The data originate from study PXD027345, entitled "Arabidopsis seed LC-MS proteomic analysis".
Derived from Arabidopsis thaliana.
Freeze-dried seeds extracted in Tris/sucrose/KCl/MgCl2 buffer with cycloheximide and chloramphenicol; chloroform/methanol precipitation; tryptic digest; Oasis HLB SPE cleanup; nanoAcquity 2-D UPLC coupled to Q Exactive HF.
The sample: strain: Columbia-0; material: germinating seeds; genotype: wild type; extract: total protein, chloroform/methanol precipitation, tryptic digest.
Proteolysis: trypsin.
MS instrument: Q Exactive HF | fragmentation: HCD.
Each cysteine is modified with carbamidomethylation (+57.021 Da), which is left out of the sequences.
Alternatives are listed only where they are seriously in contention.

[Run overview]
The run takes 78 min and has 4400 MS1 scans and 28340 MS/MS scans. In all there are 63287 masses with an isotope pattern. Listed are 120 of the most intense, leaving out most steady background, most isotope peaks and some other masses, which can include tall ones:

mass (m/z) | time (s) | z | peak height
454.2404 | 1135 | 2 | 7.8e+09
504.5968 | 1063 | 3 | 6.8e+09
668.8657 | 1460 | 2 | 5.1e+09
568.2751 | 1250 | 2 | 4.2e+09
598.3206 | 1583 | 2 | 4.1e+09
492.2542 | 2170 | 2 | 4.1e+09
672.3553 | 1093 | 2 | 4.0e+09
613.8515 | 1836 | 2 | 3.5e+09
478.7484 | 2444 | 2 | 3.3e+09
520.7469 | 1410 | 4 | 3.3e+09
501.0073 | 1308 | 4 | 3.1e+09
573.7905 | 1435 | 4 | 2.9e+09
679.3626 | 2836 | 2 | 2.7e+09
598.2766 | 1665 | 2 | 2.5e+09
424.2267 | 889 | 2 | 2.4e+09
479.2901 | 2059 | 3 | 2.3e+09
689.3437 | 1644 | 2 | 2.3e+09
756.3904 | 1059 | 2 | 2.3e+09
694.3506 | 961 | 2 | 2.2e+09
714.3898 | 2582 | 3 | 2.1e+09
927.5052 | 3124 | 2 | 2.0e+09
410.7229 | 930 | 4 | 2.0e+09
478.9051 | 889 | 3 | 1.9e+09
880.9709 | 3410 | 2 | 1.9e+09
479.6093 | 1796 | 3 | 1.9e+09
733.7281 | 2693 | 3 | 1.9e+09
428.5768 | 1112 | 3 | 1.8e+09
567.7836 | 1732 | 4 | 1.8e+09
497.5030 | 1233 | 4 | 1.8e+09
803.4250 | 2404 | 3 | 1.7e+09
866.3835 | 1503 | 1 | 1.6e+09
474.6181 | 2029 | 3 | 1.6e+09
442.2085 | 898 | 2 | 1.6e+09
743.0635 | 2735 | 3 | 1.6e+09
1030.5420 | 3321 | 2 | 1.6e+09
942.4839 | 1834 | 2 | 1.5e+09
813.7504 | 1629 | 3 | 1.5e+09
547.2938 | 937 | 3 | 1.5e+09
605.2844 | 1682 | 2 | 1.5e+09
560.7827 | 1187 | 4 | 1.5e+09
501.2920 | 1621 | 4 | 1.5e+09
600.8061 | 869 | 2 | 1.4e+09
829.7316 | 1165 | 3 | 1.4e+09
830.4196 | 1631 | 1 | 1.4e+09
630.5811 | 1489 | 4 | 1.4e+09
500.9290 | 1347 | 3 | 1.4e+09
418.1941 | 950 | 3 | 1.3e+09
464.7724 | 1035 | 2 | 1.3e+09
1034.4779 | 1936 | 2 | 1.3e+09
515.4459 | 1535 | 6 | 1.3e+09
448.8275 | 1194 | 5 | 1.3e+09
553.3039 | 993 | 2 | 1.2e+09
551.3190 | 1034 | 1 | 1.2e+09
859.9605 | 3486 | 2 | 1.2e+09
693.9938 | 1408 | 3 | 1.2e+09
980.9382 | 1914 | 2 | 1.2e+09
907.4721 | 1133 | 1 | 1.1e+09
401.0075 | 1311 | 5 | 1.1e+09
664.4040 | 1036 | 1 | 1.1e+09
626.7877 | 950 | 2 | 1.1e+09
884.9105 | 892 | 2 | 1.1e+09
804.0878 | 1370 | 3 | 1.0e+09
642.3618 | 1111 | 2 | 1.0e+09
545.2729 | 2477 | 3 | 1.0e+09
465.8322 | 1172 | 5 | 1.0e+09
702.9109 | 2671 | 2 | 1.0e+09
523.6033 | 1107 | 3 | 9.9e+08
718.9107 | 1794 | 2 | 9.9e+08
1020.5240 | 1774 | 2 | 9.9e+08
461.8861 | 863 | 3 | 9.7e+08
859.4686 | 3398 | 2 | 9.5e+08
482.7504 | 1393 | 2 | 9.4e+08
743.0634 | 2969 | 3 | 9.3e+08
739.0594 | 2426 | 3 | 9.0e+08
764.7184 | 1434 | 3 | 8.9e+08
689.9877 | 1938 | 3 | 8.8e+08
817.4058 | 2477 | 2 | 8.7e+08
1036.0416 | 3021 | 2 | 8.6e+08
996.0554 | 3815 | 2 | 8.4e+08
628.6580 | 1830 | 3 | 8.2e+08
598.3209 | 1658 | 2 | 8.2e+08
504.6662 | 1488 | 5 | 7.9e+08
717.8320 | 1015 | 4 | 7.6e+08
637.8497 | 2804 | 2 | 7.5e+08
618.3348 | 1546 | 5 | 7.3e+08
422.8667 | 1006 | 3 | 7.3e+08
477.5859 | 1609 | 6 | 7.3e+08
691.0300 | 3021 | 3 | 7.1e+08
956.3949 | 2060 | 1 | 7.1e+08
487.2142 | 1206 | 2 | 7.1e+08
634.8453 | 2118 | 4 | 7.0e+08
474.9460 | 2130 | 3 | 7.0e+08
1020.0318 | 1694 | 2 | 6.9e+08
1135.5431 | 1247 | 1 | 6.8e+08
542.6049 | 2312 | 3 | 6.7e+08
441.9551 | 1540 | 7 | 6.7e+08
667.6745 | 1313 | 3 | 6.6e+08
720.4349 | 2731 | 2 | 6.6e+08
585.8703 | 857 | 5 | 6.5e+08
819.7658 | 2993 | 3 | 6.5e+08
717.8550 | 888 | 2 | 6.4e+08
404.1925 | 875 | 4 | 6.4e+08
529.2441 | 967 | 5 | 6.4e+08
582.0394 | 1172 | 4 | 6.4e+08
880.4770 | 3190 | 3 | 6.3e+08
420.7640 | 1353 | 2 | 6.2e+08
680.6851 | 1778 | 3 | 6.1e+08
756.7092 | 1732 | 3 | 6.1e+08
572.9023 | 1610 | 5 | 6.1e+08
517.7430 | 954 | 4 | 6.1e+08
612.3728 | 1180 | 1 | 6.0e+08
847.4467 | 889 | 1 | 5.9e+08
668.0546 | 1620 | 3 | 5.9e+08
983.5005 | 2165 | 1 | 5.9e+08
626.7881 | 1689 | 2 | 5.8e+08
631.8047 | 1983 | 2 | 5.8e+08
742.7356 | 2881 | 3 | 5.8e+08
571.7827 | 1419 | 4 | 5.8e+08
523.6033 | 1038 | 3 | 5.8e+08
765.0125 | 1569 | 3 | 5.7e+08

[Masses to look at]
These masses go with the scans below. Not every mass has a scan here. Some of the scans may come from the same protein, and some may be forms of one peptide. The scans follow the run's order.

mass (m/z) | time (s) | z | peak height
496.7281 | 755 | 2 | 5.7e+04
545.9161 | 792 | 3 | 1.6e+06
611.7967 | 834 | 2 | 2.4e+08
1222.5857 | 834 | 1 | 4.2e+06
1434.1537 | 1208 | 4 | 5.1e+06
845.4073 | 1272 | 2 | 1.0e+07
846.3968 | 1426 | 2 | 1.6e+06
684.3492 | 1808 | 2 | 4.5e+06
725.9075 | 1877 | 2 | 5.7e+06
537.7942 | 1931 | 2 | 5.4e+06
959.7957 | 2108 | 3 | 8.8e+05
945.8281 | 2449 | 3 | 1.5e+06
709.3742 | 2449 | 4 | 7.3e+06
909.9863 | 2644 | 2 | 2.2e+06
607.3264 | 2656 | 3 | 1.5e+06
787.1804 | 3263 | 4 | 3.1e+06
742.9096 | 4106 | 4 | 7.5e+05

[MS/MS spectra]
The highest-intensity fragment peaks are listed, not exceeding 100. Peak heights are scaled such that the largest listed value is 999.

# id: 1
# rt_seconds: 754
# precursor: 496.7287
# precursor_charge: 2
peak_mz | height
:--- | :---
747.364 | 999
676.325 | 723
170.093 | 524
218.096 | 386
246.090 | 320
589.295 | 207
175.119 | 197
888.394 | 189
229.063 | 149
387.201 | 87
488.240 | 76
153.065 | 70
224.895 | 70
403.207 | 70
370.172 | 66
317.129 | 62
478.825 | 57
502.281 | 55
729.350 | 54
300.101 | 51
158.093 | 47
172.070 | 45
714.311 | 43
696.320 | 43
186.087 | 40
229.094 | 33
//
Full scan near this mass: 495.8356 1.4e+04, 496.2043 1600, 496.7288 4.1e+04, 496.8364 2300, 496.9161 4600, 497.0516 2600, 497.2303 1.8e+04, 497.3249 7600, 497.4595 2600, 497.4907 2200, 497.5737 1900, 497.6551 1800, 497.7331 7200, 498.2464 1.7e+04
Peptide: NMASTTPDR (0.99)
What each peak is:
m/z 158.093: y1-NH3
m/z 175.119: y1
m/z 218.096: a2
m/z 229.063: b2-NH3
m/z 246.090: b2
m/z 300.101: b3-NH3
m/z 317.129: b3
m/z 370.172: y3-NH3
m/z 387.201: y3
m/z 589.295: y5
m/z 676.325: y6
m/z 729.350: y7-H2O
m/z 747.364: y7

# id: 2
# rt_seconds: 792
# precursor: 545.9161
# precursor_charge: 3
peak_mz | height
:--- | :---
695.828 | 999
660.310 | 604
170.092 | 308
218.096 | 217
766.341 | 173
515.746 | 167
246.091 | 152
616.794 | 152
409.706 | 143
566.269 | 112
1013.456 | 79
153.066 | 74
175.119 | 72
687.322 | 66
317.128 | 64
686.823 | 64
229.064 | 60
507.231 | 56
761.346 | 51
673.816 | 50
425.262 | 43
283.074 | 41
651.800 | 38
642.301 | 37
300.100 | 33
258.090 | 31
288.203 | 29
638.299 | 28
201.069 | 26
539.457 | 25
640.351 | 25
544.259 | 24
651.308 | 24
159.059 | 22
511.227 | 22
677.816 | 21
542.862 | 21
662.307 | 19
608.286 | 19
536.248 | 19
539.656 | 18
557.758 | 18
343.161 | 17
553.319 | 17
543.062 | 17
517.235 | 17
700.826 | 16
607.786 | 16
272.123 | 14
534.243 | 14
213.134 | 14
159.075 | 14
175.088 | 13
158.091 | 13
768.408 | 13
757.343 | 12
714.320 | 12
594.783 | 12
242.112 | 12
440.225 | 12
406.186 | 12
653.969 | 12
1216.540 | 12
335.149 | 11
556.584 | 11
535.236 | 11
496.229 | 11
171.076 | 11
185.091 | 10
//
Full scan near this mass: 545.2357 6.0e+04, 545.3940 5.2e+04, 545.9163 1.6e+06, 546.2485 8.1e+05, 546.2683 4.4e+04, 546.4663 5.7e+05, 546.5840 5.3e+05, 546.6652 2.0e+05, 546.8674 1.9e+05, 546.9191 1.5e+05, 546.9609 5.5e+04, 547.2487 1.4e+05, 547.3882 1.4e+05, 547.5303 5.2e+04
Relative to scan 1, the neutral mass is about 643.28 Da heavier. The peaks in common include scan 1's b2, b3 and y1.
Peptide: NMASTTPDRQQACR (0.99)
What each peak is:
m/z 158.091: y1-NH3
m/z 159.075: internal-AS
m/z 175.119: y1
m/z 218.096: a2
m/z 229.064: b2-NH3
m/z 246.091: b2
m/z 300.100: b3-NH3
m/z 317.128: b3
m/z 335.149: y2
m/z 406.186: y3
m/z 409.706: y6(2+)
m/z 507.231: y8-NH3(2+)
m/z 515.746: y8(2+)
m/z 534.243: y4
m/z 557.758: y9-NH3(2+)
m/z 566.269: y9(2+)
m/z 607.786: y10-H2O(2+)
m/z 608.286: y10-NH3(2+)
m/z 616.794: y10(2+)
m/z 651.800: y11-NH3(2+)
m/z 660.310: y11(2+)
m/z 662.307: y5
m/z 686.823: y12-H2O(2+)
m/z 687.322: y12-NH3(2+)
m/z 695.828: y12(2+)
m/z 761.346: y13(2+)
m/z 1013.456: y8-NH3

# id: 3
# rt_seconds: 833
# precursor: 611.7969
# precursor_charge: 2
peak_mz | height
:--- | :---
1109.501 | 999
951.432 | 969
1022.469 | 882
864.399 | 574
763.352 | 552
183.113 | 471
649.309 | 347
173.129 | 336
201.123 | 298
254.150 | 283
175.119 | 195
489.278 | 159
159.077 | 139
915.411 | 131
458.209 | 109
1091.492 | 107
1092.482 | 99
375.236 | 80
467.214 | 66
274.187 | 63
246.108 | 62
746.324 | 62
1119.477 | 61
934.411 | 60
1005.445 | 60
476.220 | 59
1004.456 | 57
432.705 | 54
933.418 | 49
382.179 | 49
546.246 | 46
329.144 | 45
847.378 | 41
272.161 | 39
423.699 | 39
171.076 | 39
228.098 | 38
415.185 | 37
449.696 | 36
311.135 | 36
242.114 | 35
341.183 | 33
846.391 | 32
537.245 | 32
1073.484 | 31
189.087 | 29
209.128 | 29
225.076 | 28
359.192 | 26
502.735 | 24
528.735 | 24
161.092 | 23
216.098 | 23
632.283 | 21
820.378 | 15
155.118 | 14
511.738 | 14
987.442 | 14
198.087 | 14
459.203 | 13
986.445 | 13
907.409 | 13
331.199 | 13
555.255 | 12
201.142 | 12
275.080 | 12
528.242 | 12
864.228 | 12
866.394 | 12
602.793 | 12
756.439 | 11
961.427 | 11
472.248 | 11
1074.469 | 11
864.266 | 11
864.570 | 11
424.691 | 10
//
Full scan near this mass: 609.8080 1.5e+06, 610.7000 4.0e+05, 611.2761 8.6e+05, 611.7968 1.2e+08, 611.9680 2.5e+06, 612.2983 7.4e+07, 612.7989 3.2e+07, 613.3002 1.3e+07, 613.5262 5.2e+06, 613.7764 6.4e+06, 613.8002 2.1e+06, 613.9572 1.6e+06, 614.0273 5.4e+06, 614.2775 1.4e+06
Peptide: ISASTNCNTVR (0.99)
What each peak is:
m/z 159.077: internal-SA
m/z 161.092: internal-ST-CO
m/z 171.076: internal-ST-H2O
m/z 173.129: a2
m/z 175.119: y1
m/z 183.113: b2-H2O
m/z 189.087: internal-ST
m/z 198.087: internal-TN-H2O
m/z 201.123: b2
m/z 216.098: internal-TN
m/z 228.098: internal-SAS-H2O
m/z 246.108: internal-SAS
m/z 254.150: b3-H2O
m/z 272.161: b3
m/z 274.187: y2
m/z 275.080: internal-NC
m/z 331.199: a4
m/z 341.183: b4-H2O
m/z 359.192: b4
m/z 375.236: y3
m/z 382.179: y6(2+)
m/z 423.699: y7-H2O(2+)
m/z 432.705: y7(2+)
m/z 467.214: y8-H2O(2+)
m/z 472.248: y4-NH3
m/z 476.220: y8(2+)
m/z 489.278: y4
m/z 502.735: y9-H2O(2+)
m/z 511.738: y9(2+)
m/z 546.246: y10-H2O(2+)
m/z 555.255: y10(2+)
m/z 602.793: precursor-H2O(2+)
m/z 632.283: y5-NH3
m/z 649.309: y5
m/z 746.324: y6-NH3
m/z 763.352: y6
m/z 846.391: y7-H2O
m/z 847.378: y7-NH3
m/z 864.399: y7
m/z 933.418: y8-H2O
m/z 934.411: y8-NH3
m/z 951.432: y8
m/z 1004.456: y9-H2O
m/z 1005.445: y9-NH3
m/z 1022.469: y9
m/z 1091.492: y10-H2O
m/z 1092.482: y10-NH3
m/z 1109.501: y10

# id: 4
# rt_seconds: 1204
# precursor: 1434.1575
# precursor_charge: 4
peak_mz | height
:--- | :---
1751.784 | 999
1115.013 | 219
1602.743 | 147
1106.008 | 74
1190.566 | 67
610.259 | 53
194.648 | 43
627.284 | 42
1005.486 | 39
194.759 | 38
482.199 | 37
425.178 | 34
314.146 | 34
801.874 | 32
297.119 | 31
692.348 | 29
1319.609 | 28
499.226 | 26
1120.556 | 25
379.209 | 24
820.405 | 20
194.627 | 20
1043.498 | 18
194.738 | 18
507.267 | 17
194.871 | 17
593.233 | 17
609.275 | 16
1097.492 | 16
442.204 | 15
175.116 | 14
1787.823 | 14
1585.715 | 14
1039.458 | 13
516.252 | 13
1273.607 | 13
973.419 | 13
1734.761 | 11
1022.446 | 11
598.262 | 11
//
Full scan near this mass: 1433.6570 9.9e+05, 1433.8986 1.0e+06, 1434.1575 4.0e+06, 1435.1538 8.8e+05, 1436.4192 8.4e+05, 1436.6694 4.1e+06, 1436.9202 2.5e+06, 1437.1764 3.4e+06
Peptide: no peptide assigned

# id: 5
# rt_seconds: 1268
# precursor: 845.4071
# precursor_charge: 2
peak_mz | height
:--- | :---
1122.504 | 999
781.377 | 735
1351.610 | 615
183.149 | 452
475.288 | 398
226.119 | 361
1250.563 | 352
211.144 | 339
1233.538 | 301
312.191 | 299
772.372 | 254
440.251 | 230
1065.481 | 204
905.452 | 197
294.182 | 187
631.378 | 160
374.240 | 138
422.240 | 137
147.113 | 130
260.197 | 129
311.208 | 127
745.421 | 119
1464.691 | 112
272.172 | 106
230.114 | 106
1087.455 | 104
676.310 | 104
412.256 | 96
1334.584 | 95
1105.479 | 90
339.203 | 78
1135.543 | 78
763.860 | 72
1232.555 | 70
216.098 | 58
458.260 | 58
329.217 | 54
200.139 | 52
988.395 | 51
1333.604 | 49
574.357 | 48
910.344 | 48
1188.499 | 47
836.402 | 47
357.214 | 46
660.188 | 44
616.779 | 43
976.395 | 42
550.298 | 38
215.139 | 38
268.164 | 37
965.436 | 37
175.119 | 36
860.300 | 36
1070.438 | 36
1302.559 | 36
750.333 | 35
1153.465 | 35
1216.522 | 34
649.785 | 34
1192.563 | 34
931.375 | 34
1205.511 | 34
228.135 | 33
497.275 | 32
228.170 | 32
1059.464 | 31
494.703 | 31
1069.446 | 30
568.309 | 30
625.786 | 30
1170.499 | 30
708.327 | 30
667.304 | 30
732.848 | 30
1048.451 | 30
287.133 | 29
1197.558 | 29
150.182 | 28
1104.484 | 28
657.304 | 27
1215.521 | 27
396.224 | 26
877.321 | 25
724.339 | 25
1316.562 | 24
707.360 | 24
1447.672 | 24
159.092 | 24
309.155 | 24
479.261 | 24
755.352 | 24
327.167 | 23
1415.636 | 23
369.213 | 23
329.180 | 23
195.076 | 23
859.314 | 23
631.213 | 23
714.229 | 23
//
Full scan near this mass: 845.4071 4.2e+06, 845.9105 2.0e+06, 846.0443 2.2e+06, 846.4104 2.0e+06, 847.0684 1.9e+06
Peptide: GAPLTQGCCNGVTNLK (0.99)
What each peak is:
m/z 147.113: y1
m/z 183.149: internal-PL-CO
m/z 200.139: internal-NL-CO
m/z 211.144: internal-PL
m/z 215.139: internal-LT
m/z 216.098: internal-TN
m/z 226.119: b3
m/z 228.135: internal-NL
m/z 230.114: internal-TQ
m/z 260.197: y2
m/z 287.133: internal-TQG
m/z 294.182: internal-PLT-H2O
m/z 311.208: a4
m/z 312.191: internal-PLT
m/z 329.180: internal-TNL
m/z 339.203: b4
m/z 357.214: y3-NH3
m/z 374.240: y3
m/z 412.256: a5
m/z 422.240: b5-H2O
m/z 440.251: b5
m/z 458.260: y4-NH3
m/z 475.288: y4
m/z 497.275: internal-PLTQG
m/z 550.298: b6-H2O
m/z 568.309: b6
m/z 574.357: y5
m/z 616.779: y11-H2O(2+)
m/z 625.786: y11(2+)
m/z 631.378: y6
m/z 657.304: internal-PLTQGC
m/z 667.304: y12-H2O(2+)
m/z 676.310: y12(2+)
m/z 724.339: y13-NH3(2+)
m/z 732.848: y13(2+)
m/z 745.421: y7
m/z 772.372: y14-H2O(2+)
m/z 781.377: y14(2+)
m/z 836.402: precursor-H2O(2+)
m/z 905.452: y8
m/z 1048.451: y9-NH3
m/z 1065.481: y9
m/z 1104.484: y10-H2O
m/z 1105.479: y10-NH3
m/z 1122.504: y10
m/z 1215.521: b12
m/z 1216.522: b12 13C
m/z 1232.555: y11-H2O
m/z 1233.538: y11-NH3
m/z 1250.563: y11
m/z 1316.562: b13
m/z 1333.604: y12-H2O
m/z 1334.584: y12-NH3
m/z 1351.610: y12
m/z 1447.672: y13-NH3
m/z 1464.691: y13

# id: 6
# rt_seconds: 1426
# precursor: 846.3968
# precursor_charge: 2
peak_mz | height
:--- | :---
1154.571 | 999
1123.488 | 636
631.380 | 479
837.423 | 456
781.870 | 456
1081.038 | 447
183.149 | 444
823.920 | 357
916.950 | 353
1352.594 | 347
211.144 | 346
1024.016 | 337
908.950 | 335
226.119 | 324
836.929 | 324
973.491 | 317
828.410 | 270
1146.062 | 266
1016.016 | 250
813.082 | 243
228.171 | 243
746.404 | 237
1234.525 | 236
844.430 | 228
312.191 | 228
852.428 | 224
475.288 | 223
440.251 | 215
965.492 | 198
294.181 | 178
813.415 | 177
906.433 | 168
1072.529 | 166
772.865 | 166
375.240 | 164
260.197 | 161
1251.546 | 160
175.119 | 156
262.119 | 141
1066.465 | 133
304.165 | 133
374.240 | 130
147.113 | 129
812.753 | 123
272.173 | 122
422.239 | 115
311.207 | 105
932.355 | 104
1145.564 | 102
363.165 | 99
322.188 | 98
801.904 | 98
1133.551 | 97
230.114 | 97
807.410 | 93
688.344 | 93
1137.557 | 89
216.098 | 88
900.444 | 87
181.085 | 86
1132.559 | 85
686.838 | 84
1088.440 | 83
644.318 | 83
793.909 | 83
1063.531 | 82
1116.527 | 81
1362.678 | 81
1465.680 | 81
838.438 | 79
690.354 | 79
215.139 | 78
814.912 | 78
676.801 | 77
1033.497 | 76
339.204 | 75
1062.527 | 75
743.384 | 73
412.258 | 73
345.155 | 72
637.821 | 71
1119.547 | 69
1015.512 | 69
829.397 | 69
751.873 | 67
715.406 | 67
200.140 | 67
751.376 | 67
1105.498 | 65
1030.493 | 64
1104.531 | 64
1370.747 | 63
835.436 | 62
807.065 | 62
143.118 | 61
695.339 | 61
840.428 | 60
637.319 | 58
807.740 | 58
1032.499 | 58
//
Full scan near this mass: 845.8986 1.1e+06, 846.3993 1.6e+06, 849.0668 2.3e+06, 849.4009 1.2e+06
Peptide: GAPLTQGCCN[+0.9840]GVTNLK at M+1 (0.90)
What each peak is:
m/z 147.113: y1
m/z 226.119: b3
m/z 260.197: y2
m/z 294.181: internal-PLT-H2O
m/z 311.207: a4
m/z 312.191: internal-PLT
m/z 339.204: b4
m/z 374.240: y3
m/z 412.258: a5
m/z 422.239: b5-H2O
m/z 440.251: b5
m/z 475.288: y4
m/z 631.380: y6
m/z 676.801: y12(2+)
m/z 746.404: y7
m/z 772.865: y14-H2O(2+)
m/z 781.870: y14(2+)
m/z 906.433: y8
m/z 1066.465: y9
m/z 1123.488: y10
m/z 1234.525: y11-NH3
m/z 1251.546: y11
m/z 1352.594: y12
m/z 1465.680: y13

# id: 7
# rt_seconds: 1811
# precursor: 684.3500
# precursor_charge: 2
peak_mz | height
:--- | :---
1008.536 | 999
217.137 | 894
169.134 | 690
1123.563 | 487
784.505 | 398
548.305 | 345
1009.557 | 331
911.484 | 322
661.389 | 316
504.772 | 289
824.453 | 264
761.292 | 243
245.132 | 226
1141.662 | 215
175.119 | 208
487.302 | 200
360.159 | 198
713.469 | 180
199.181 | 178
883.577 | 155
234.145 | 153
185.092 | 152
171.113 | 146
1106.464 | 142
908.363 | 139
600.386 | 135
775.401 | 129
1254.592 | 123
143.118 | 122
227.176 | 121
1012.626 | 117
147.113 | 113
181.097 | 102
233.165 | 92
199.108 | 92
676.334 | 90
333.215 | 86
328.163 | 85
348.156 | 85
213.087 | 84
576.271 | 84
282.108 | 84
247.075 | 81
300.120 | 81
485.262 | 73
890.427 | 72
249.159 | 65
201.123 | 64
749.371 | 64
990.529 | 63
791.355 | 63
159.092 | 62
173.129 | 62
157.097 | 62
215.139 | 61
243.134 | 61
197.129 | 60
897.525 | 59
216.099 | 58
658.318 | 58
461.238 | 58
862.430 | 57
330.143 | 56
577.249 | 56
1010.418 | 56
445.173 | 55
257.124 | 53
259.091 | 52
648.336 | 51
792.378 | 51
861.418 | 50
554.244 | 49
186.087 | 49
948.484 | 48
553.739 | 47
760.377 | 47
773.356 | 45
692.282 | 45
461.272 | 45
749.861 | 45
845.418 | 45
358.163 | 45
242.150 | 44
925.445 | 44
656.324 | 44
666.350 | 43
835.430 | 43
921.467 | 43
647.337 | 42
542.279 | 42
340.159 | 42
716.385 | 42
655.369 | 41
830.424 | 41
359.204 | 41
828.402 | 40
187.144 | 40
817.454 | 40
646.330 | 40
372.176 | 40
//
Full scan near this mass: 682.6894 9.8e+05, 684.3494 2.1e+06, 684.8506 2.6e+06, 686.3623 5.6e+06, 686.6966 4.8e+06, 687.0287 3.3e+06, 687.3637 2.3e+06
Peptide: IMDPSYLSQVSK (0.99)
What each peak is:
m/z 147.113: y1
m/z 217.137: a2
m/z 234.145: y2
m/z 245.132: b2
m/z 282.108: internal-DPS-H2O
m/z 300.120: internal-DPS
m/z 330.143: internal-PSY-H2O
m/z 333.215: y3
m/z 348.156: internal-PSY
m/z 360.159: b3
m/z 461.238: internal-PSYL
m/z 461.272: y4
m/z 504.772: y9(2+)
m/z 548.305: y5
m/z 661.389: y6
m/z 676.334: internal-PSYLSQ
m/z 824.453: y7
m/z 911.484: y8
m/z 990.529: y9-H2O
m/z 1008.536: y9
m/z 1123.563: y10

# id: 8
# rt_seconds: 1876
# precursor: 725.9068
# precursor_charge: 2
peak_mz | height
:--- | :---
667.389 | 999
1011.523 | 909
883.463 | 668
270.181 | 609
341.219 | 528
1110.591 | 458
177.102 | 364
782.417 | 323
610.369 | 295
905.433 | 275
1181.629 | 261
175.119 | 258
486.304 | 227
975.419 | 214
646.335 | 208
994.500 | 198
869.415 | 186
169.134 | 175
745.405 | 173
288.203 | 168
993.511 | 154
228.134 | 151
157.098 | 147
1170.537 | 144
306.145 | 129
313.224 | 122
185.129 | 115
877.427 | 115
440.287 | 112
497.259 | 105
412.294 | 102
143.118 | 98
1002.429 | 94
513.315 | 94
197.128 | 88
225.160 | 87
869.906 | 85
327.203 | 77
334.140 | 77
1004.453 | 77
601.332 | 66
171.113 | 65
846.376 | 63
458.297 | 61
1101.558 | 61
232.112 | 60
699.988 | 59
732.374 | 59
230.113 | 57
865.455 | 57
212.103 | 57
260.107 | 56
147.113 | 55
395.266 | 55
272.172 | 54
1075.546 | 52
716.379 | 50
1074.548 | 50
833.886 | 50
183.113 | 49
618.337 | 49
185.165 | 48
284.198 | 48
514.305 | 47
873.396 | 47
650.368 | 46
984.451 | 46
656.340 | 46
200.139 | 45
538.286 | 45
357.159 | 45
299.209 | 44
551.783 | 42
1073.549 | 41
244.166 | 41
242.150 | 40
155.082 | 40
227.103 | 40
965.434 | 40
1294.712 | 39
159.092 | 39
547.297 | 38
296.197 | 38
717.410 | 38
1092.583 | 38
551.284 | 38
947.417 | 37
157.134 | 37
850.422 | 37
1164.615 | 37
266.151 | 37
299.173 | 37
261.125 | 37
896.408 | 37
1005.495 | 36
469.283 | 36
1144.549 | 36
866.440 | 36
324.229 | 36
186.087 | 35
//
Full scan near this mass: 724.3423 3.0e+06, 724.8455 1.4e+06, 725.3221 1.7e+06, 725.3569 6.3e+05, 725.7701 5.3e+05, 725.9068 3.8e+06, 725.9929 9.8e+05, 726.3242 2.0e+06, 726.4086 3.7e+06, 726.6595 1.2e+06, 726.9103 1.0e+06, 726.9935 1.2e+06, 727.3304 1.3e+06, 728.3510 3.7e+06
Peptide: GVLAVQTDGPPQLR (0.99)
What each peak is:
m/z 143.118: internal-AV-CO
m/z 155.082: internal-GP
m/z 157.098: b2
m/z 157.134: internal-LA-CO
m/z 171.113: internal-AV
m/z 175.119: y1
m/z 185.129: internal-LA
m/z 200.139: internal-VQ-CO
m/z 212.103: internal-QT-H2O
m/z 228.134: internal-VQ
m/z 230.113: internal-QT
m/z 242.150: internal-QL
m/z 270.181: b3
m/z 284.198: internal-VLA
m/z 288.203: y2
m/z 299.173: internal-AVQ
m/z 313.224: a4
m/z 341.219: b4
m/z 412.294: a5
m/z 440.287: b5
m/z 497.259: y9-H2O(2+)
m/z 513.315: y4
m/z 610.369: y5
m/z 650.368: y6-NH3
m/z 667.389: y6
m/z 782.417: y7
m/z 865.455: y8-H2O
m/z 866.440: y8-NH3
m/z 883.463: y8
m/z 993.511: y9-H2O
m/z 994.500: y9-NH3
m/z 1011.523: y9
m/z 1092.583: y10-H2O
m/z 1110.591: y10
m/z 1181.629: y11
m/z 1294.712: y12

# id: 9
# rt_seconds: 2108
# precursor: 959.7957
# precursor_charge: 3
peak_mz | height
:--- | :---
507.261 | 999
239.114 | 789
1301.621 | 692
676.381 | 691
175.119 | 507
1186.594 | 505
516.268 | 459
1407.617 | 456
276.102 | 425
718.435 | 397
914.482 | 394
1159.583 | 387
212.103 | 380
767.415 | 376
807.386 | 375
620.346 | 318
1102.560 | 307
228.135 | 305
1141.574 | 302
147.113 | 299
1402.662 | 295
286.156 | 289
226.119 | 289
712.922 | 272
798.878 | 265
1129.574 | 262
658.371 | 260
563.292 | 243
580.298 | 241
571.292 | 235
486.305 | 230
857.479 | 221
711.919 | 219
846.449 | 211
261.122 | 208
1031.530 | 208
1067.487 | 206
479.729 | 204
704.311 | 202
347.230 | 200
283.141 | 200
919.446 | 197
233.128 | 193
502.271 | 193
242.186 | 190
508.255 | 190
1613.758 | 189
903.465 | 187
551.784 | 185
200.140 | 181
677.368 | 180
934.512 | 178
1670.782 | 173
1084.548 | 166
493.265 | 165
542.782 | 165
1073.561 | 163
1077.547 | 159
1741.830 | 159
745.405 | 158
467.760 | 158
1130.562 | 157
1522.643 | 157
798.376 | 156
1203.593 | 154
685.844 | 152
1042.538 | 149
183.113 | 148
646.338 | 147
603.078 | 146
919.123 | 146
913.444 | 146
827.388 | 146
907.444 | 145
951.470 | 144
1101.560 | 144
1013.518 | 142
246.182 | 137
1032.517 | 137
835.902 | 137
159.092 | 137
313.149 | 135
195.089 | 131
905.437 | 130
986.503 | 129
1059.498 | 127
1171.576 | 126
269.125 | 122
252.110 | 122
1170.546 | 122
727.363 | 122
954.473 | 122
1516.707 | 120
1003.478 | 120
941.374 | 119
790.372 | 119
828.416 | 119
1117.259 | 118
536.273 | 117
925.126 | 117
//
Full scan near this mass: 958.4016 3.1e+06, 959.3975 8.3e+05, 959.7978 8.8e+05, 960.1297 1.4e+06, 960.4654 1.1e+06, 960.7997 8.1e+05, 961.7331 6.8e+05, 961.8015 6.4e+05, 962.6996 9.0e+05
Peptide: no peptide assigned

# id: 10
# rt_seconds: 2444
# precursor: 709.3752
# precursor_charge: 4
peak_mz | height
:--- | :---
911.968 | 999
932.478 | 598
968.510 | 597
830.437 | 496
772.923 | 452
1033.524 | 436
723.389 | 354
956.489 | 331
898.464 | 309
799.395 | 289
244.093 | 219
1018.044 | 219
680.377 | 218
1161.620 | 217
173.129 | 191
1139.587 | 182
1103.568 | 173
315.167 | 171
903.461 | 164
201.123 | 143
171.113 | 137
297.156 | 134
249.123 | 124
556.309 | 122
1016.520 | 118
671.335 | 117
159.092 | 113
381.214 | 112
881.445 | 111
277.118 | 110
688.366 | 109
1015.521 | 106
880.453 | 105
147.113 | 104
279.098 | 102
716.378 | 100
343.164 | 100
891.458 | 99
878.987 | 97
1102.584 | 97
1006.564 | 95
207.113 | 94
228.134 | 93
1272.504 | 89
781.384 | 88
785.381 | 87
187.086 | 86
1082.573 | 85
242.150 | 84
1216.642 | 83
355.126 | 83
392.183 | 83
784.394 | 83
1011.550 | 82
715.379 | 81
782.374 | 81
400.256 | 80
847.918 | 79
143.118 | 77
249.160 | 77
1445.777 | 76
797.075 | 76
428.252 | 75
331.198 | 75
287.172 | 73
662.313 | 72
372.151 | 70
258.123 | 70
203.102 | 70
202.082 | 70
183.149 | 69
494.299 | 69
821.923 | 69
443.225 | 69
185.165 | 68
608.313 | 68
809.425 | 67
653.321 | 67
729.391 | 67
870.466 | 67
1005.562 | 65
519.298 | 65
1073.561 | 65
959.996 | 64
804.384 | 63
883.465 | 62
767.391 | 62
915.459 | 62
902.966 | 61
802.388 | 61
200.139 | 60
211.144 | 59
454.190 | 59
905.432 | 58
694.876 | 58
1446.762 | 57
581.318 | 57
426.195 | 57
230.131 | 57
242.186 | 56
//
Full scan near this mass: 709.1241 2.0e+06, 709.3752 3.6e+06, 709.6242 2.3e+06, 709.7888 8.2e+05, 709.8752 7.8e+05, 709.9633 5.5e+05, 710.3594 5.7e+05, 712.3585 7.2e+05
Peptide: IGGSLQDQVIYDVGNLKTPCRPFQK at M+1 (0.99)
What each peak is:
m/z 143.118: a2
m/z 147.113: y1
m/z 171.113: b2
m/z 173.129: internal-SL-CO
m/z 200.139: a3
m/z 201.123: internal-SL
m/z 202.082: internal-GGS
m/z 228.134: b3
m/z 242.150: internal-LQ
m/z 242.186: internal-LK
m/z 244.093: internal-QD
m/z 279.098: internal-YD
m/z 287.172: a4
m/z 297.156: b4-H2O
m/z 315.167: b4
m/z 343.164: internal-DQV
m/z 372.151: internal-QDQ
m/z 392.183: internal-IYD
m/z 400.256: a5
m/z 428.252: b5
m/z 519.298: y4
m/z 556.309: b6
m/z 581.318: y9(2+)
m/z 608.313: y15(3+)
m/z 653.321: b7-H2O
m/z 671.335: b7
m/z 694.876: y11(2+)
m/z 723.389: y12(2+)
m/z 772.923: y13(2+)
m/z 781.384: b8-H2O
m/z 782.374: b8-NH3
m/z 799.395: b8
m/z 821.923: y14-NH3(2+)
m/z 830.437: y14(2+)
m/z 870.466: a9
m/z 880.453: b9-H2O
m/z 881.445: b9-NH3
m/z 898.464: b9
m/z 902.966: y15-H2O(2+)
m/z 903.461: y15-NH3(2+)
m/z 911.968: y15(2+)
m/z 915.459: y7-NH3
m/z 932.478: y7
m/z 959.996: y16-NH3(2+)
m/z 968.510: y16(2+)
m/z 1011.550: b10
m/z 1015.521: y8-H2O
m/z 1016.520: y8-H2O 13C
m/z 1018.044: y17(2+)
m/z 1033.524: y8
m/z 1073.561: y18-NH3(2+)
m/z 1139.587: y19(2+)
m/z 1161.620: y9
m/z 1445.777: y12

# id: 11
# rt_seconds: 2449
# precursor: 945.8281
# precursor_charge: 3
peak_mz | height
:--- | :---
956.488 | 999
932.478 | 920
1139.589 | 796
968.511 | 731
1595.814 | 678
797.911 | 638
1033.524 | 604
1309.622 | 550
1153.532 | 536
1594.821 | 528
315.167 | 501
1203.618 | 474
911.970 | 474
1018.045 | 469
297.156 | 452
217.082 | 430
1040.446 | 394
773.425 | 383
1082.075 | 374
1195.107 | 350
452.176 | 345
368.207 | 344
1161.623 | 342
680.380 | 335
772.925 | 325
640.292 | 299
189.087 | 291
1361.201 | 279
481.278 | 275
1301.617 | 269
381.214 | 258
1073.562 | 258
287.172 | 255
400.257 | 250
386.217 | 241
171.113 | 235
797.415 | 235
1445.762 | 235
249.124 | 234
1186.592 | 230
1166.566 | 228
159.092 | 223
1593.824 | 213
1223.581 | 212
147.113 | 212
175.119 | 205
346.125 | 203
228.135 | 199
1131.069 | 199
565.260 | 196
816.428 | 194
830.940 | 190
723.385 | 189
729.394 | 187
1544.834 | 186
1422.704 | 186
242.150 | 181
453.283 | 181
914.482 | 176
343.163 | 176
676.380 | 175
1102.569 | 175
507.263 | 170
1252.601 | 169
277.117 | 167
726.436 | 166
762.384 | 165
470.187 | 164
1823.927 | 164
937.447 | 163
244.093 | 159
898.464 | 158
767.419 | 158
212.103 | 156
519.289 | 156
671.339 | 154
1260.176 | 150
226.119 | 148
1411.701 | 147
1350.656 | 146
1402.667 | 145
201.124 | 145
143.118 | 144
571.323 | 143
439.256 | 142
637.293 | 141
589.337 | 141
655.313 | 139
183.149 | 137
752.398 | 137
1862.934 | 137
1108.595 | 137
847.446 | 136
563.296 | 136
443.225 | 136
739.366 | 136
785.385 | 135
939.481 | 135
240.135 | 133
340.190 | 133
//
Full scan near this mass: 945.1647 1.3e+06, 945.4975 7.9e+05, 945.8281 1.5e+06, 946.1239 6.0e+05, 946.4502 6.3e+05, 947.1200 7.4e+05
Peptide: IGGSLQDQVIYDVGNLKTPCRPFQK at M+2 (0.99)
What each peak is:
m/z 143.118: a2
m/z 147.113: y1
m/z 171.113: b2
m/z 228.135: b3
m/z 287.172: a4
m/z 297.156: b4-H2O
m/z 315.167: b4
m/z 343.163: internal-DQV
m/z 519.289: y4
m/z 671.339: b7
m/z 723.385: y12(2+)
m/z 772.925: y13(2+)
m/z 773.425: y13(2+) 13C
m/z 898.464: b9
m/z 911.970: y15(2+)
m/z 932.478: y7
m/z 939.481: precursor-NH3(3+)
m/z 968.511: y16(2+)
m/z 1018.045: y17(2+)
m/z 1033.524: y8
m/z 1073.562: y18-NH3(2+)
m/z 1082.075: y18(2+)
m/z 1131.069: y19-NH3(2+)
m/z 1139.589: y19(2+)
m/z 1161.623: y9
m/z 1195.107: y20-NH3(2+)
m/z 1203.618: y20(2+)
m/z 1445.762: y12
m/z 1544.834: y13

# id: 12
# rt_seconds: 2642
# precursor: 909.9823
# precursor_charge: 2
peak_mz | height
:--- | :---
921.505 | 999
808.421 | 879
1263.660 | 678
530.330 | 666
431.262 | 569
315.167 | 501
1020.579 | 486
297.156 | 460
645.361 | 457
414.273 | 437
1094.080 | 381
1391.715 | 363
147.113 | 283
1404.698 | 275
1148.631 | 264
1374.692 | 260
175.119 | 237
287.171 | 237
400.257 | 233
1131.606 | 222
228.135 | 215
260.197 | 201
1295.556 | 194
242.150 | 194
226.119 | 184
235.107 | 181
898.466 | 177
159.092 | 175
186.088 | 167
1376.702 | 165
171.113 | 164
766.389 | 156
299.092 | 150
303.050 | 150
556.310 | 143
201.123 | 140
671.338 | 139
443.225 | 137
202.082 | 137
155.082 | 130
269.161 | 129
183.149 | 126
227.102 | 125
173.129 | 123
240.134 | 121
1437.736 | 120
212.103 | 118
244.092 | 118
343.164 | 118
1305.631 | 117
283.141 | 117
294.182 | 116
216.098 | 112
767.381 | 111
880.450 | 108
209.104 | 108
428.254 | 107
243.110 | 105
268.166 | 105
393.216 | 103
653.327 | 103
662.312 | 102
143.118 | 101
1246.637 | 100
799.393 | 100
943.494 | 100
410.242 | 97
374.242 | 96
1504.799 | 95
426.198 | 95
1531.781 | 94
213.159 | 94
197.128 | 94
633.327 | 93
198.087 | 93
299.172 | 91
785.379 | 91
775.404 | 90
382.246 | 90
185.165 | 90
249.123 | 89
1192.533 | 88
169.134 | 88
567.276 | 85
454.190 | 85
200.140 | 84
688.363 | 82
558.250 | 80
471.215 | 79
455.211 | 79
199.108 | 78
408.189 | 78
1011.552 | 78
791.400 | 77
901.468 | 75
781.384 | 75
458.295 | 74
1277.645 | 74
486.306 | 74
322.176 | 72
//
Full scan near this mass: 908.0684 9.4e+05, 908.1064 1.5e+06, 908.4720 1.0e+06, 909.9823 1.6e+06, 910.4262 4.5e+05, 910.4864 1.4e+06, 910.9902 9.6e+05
Peptide: IGGSLQDQVIYDVGNLK (0.99)
What each peak is:
m/z 143.118: a2
m/z 147.113: y1
m/z 171.113: b2
m/z 173.129: internal-SL-CO
m/z 185.165: internal-VI-CO
m/z 200.140: a3
m/z 201.123: internal-SL
m/z 202.082: internal-GGS
m/z 213.159: internal-VI
m/z 216.098: internal-QD-CO
m/z 228.135: b3
m/z 242.150: internal-LQ
m/z 244.092: internal-QD
m/z 260.197: y2
m/z 287.171: a4
m/z 297.156: b4-H2O
m/z 315.167: b4
m/z 343.164: internal-DQV
m/z 374.242: y3
m/z 400.257: a5
m/z 410.242: b5-H2O
m/z 428.254: b5
m/z 431.262: y4
m/z 530.330: y5
m/z 556.310: b6
m/z 645.361: y6
m/z 653.327: b7-H2O
m/z 671.338: b7
m/z 781.384: b8-H2O
m/z 791.400: y7-NH3
m/z 799.393: b8
m/z 808.421: y7
m/z 880.450: b9-H2O
m/z 898.466: b9
m/z 901.468: precursor-NH3(2+)
m/z 921.505: y8
m/z 1011.552: b10
m/z 1020.579: y9
m/z 1131.606: y10-NH3
m/z 1148.631: y10
m/z 1246.637: y11-NH3
m/z 1263.660: y11
m/z 1374.692: y12-NH3
m/z 1391.715: y12
m/z 1504.799: y13

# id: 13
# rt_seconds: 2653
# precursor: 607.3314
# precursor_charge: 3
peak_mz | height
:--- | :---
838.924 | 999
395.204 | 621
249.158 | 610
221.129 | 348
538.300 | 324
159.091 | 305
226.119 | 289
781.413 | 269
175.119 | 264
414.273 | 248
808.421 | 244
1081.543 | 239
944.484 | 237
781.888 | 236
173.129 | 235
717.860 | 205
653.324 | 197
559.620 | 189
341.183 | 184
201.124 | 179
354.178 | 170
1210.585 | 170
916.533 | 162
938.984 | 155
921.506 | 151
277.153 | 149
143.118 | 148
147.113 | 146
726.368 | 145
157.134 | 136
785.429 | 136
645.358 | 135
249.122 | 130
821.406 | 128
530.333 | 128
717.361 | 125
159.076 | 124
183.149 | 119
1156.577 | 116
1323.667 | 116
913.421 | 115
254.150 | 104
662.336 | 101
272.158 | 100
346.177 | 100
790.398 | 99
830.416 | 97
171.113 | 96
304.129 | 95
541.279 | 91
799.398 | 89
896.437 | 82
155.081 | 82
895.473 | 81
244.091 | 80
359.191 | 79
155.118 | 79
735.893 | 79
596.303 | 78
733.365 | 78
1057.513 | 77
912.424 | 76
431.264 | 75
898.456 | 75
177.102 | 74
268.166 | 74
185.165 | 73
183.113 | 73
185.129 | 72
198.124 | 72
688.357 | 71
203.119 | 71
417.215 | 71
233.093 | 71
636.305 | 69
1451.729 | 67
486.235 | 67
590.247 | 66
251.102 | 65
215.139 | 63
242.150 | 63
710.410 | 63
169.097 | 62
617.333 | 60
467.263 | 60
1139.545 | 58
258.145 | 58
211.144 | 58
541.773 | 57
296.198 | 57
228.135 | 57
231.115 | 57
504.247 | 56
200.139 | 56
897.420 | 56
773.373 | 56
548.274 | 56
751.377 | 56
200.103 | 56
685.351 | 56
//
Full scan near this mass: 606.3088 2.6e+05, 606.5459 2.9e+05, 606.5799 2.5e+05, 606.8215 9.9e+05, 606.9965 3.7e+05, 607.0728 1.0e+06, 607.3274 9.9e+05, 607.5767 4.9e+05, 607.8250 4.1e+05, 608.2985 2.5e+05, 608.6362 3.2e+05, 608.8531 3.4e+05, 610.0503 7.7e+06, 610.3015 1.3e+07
Peptide: IGGSLQDQVIYDVGNLK at M+1 (0.99)
What each peak is:
m/z 143.118: a2
m/z 147.113: y1
m/z 171.113: b2
m/z 200.139: a3
m/z 228.135: b3
m/z 431.264: y4
m/z 530.333: y5
m/z 538.300: b6-H2O
m/z 645.358: y6
m/z 653.324: b7-H2O
m/z 799.398: b8
m/z 808.421: y7
m/z 921.506: y8

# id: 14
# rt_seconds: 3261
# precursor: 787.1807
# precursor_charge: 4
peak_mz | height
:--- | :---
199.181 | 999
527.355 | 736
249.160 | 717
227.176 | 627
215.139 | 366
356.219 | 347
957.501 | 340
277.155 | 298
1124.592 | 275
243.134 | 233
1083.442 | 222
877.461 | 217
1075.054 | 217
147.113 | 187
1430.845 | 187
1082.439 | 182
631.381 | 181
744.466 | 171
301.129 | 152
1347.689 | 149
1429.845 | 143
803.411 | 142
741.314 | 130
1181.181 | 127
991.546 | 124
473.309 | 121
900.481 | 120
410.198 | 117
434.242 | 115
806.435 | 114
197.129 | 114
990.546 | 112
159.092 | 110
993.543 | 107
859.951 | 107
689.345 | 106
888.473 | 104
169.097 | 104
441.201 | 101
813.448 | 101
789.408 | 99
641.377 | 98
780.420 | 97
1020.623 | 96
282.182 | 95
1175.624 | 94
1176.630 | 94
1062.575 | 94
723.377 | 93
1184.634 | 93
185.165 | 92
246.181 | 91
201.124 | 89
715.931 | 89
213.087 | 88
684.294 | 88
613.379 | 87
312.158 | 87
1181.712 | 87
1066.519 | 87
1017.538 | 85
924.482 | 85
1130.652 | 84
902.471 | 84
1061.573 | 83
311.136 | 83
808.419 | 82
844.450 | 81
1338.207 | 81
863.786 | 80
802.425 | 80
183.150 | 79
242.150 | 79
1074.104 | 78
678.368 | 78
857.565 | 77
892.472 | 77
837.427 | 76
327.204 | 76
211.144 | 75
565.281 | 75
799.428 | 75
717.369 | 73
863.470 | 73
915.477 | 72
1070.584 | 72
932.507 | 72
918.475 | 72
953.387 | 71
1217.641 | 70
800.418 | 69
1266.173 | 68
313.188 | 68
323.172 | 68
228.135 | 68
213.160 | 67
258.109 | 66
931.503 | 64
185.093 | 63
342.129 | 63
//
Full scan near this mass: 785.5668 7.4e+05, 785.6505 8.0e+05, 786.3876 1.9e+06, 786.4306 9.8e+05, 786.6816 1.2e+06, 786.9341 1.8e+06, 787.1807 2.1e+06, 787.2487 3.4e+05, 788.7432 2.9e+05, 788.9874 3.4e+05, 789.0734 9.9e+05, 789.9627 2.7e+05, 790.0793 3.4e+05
Peptide: LLEISGPSVVDVVTHHIYNLGSGNDPALVK at M+2 (0.99)
What each peak is:
m/z 147.113: y1
m/z 199.181: a2
m/z 227.176: b2
m/z 246.181: y2
m/z 282.182: internal-PAL
m/z 356.219: b3
m/z 527.355: y5
m/z 799.428: y15(2+)
m/z 813.448: y8
m/z 844.450: y24(3+)
m/z 892.472: y26(3+)
m/z 900.481: y9
m/z 918.475: y17(2+)
m/z 957.501: y10
m/z 1017.538: y19(2+)
m/z 1070.584: y11
m/z 1075.054: y20(2+)
m/z 1124.592: y21(2+)
m/z 1184.634: y12
m/z 1217.641: y23(2+)
m/z 1266.173: y24(2+)
m/z 1338.207: y26(2+)
m/z 1347.689: y13

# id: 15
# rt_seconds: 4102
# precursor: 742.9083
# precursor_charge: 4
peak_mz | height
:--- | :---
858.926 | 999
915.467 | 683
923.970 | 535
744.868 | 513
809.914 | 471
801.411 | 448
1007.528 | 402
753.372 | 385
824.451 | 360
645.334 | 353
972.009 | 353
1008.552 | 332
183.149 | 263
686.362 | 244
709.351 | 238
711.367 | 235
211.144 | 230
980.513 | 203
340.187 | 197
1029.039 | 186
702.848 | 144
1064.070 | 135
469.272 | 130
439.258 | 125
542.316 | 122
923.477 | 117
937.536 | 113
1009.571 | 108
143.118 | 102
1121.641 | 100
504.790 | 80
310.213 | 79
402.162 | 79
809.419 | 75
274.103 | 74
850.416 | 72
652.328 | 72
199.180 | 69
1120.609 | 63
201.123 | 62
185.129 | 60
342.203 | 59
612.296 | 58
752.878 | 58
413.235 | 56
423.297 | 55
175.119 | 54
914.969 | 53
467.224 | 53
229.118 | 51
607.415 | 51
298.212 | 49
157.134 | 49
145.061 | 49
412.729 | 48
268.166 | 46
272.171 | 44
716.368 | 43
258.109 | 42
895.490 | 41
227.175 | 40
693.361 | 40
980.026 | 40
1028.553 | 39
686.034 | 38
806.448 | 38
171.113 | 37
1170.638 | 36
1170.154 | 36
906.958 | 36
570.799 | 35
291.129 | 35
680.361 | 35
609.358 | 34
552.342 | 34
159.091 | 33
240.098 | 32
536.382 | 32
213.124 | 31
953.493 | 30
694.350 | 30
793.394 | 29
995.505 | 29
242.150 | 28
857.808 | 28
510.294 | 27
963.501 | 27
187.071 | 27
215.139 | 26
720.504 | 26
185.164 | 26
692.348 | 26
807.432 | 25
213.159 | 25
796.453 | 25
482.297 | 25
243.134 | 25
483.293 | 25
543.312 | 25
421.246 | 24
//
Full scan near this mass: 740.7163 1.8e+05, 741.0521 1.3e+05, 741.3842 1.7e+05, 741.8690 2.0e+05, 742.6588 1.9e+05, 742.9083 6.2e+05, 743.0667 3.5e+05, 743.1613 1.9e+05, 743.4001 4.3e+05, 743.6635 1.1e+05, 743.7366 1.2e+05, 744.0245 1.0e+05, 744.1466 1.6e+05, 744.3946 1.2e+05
Peptide: unidentified

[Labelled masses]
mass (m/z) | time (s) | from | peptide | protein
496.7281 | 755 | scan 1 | NMASTTPDR | LTP2
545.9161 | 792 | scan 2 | NMASTTPDRQQACR | LTP2
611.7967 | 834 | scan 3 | ISASTNCNTVR | LTP2
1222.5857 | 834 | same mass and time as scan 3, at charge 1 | ISASTNCNTVR | LTP2
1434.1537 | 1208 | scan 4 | unknown | -
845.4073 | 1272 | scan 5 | GAPLTQGCCNGVTNLK | LTP2
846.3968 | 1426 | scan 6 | GAPLTQGCCN[+0.9840]GVTNLK at M+1 | LTP2
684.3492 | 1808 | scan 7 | IMDPSYLSQVSK | At5g07830
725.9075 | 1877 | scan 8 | GVLAVQTDGPPQLR | At5g07830
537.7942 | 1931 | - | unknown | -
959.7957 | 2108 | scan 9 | unknown | -
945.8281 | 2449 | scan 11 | IGGSLQDQVIYDVGNLKTPCRPFQK at M+2 | At5g07830
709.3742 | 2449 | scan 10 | IGGSLQDQVIYDVGNLKTPCRPFQK at M+1 | At5g07830
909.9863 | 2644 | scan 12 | IGGSLQDQVIYDVGNLK | At5g07830
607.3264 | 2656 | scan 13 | IGGSLQDQVIYDVGNLK at M+1 | At5g07830
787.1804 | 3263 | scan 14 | LLEISGPSVVDVVTHHIYNLGSGNDPALVK at M+2 | At5g07830
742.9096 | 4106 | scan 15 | unknown | -

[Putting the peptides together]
- Scans 1, 2, 3, 5 and 6: 4 peptides of Non-specific lipid-transfer protein 2 (LTP2, Q9S7I3). These scans cover residues 46-75 and 108-118 of its 118 residues.
- Scans 7, 8, 10, 11, 12, 13 and 14: 5 peptides of Heparanase-like protein 1 (At5g07830, Q9FF10). These scans cover residues 96-120, 256-285, 287-298 and 394-407 of its 543 residues.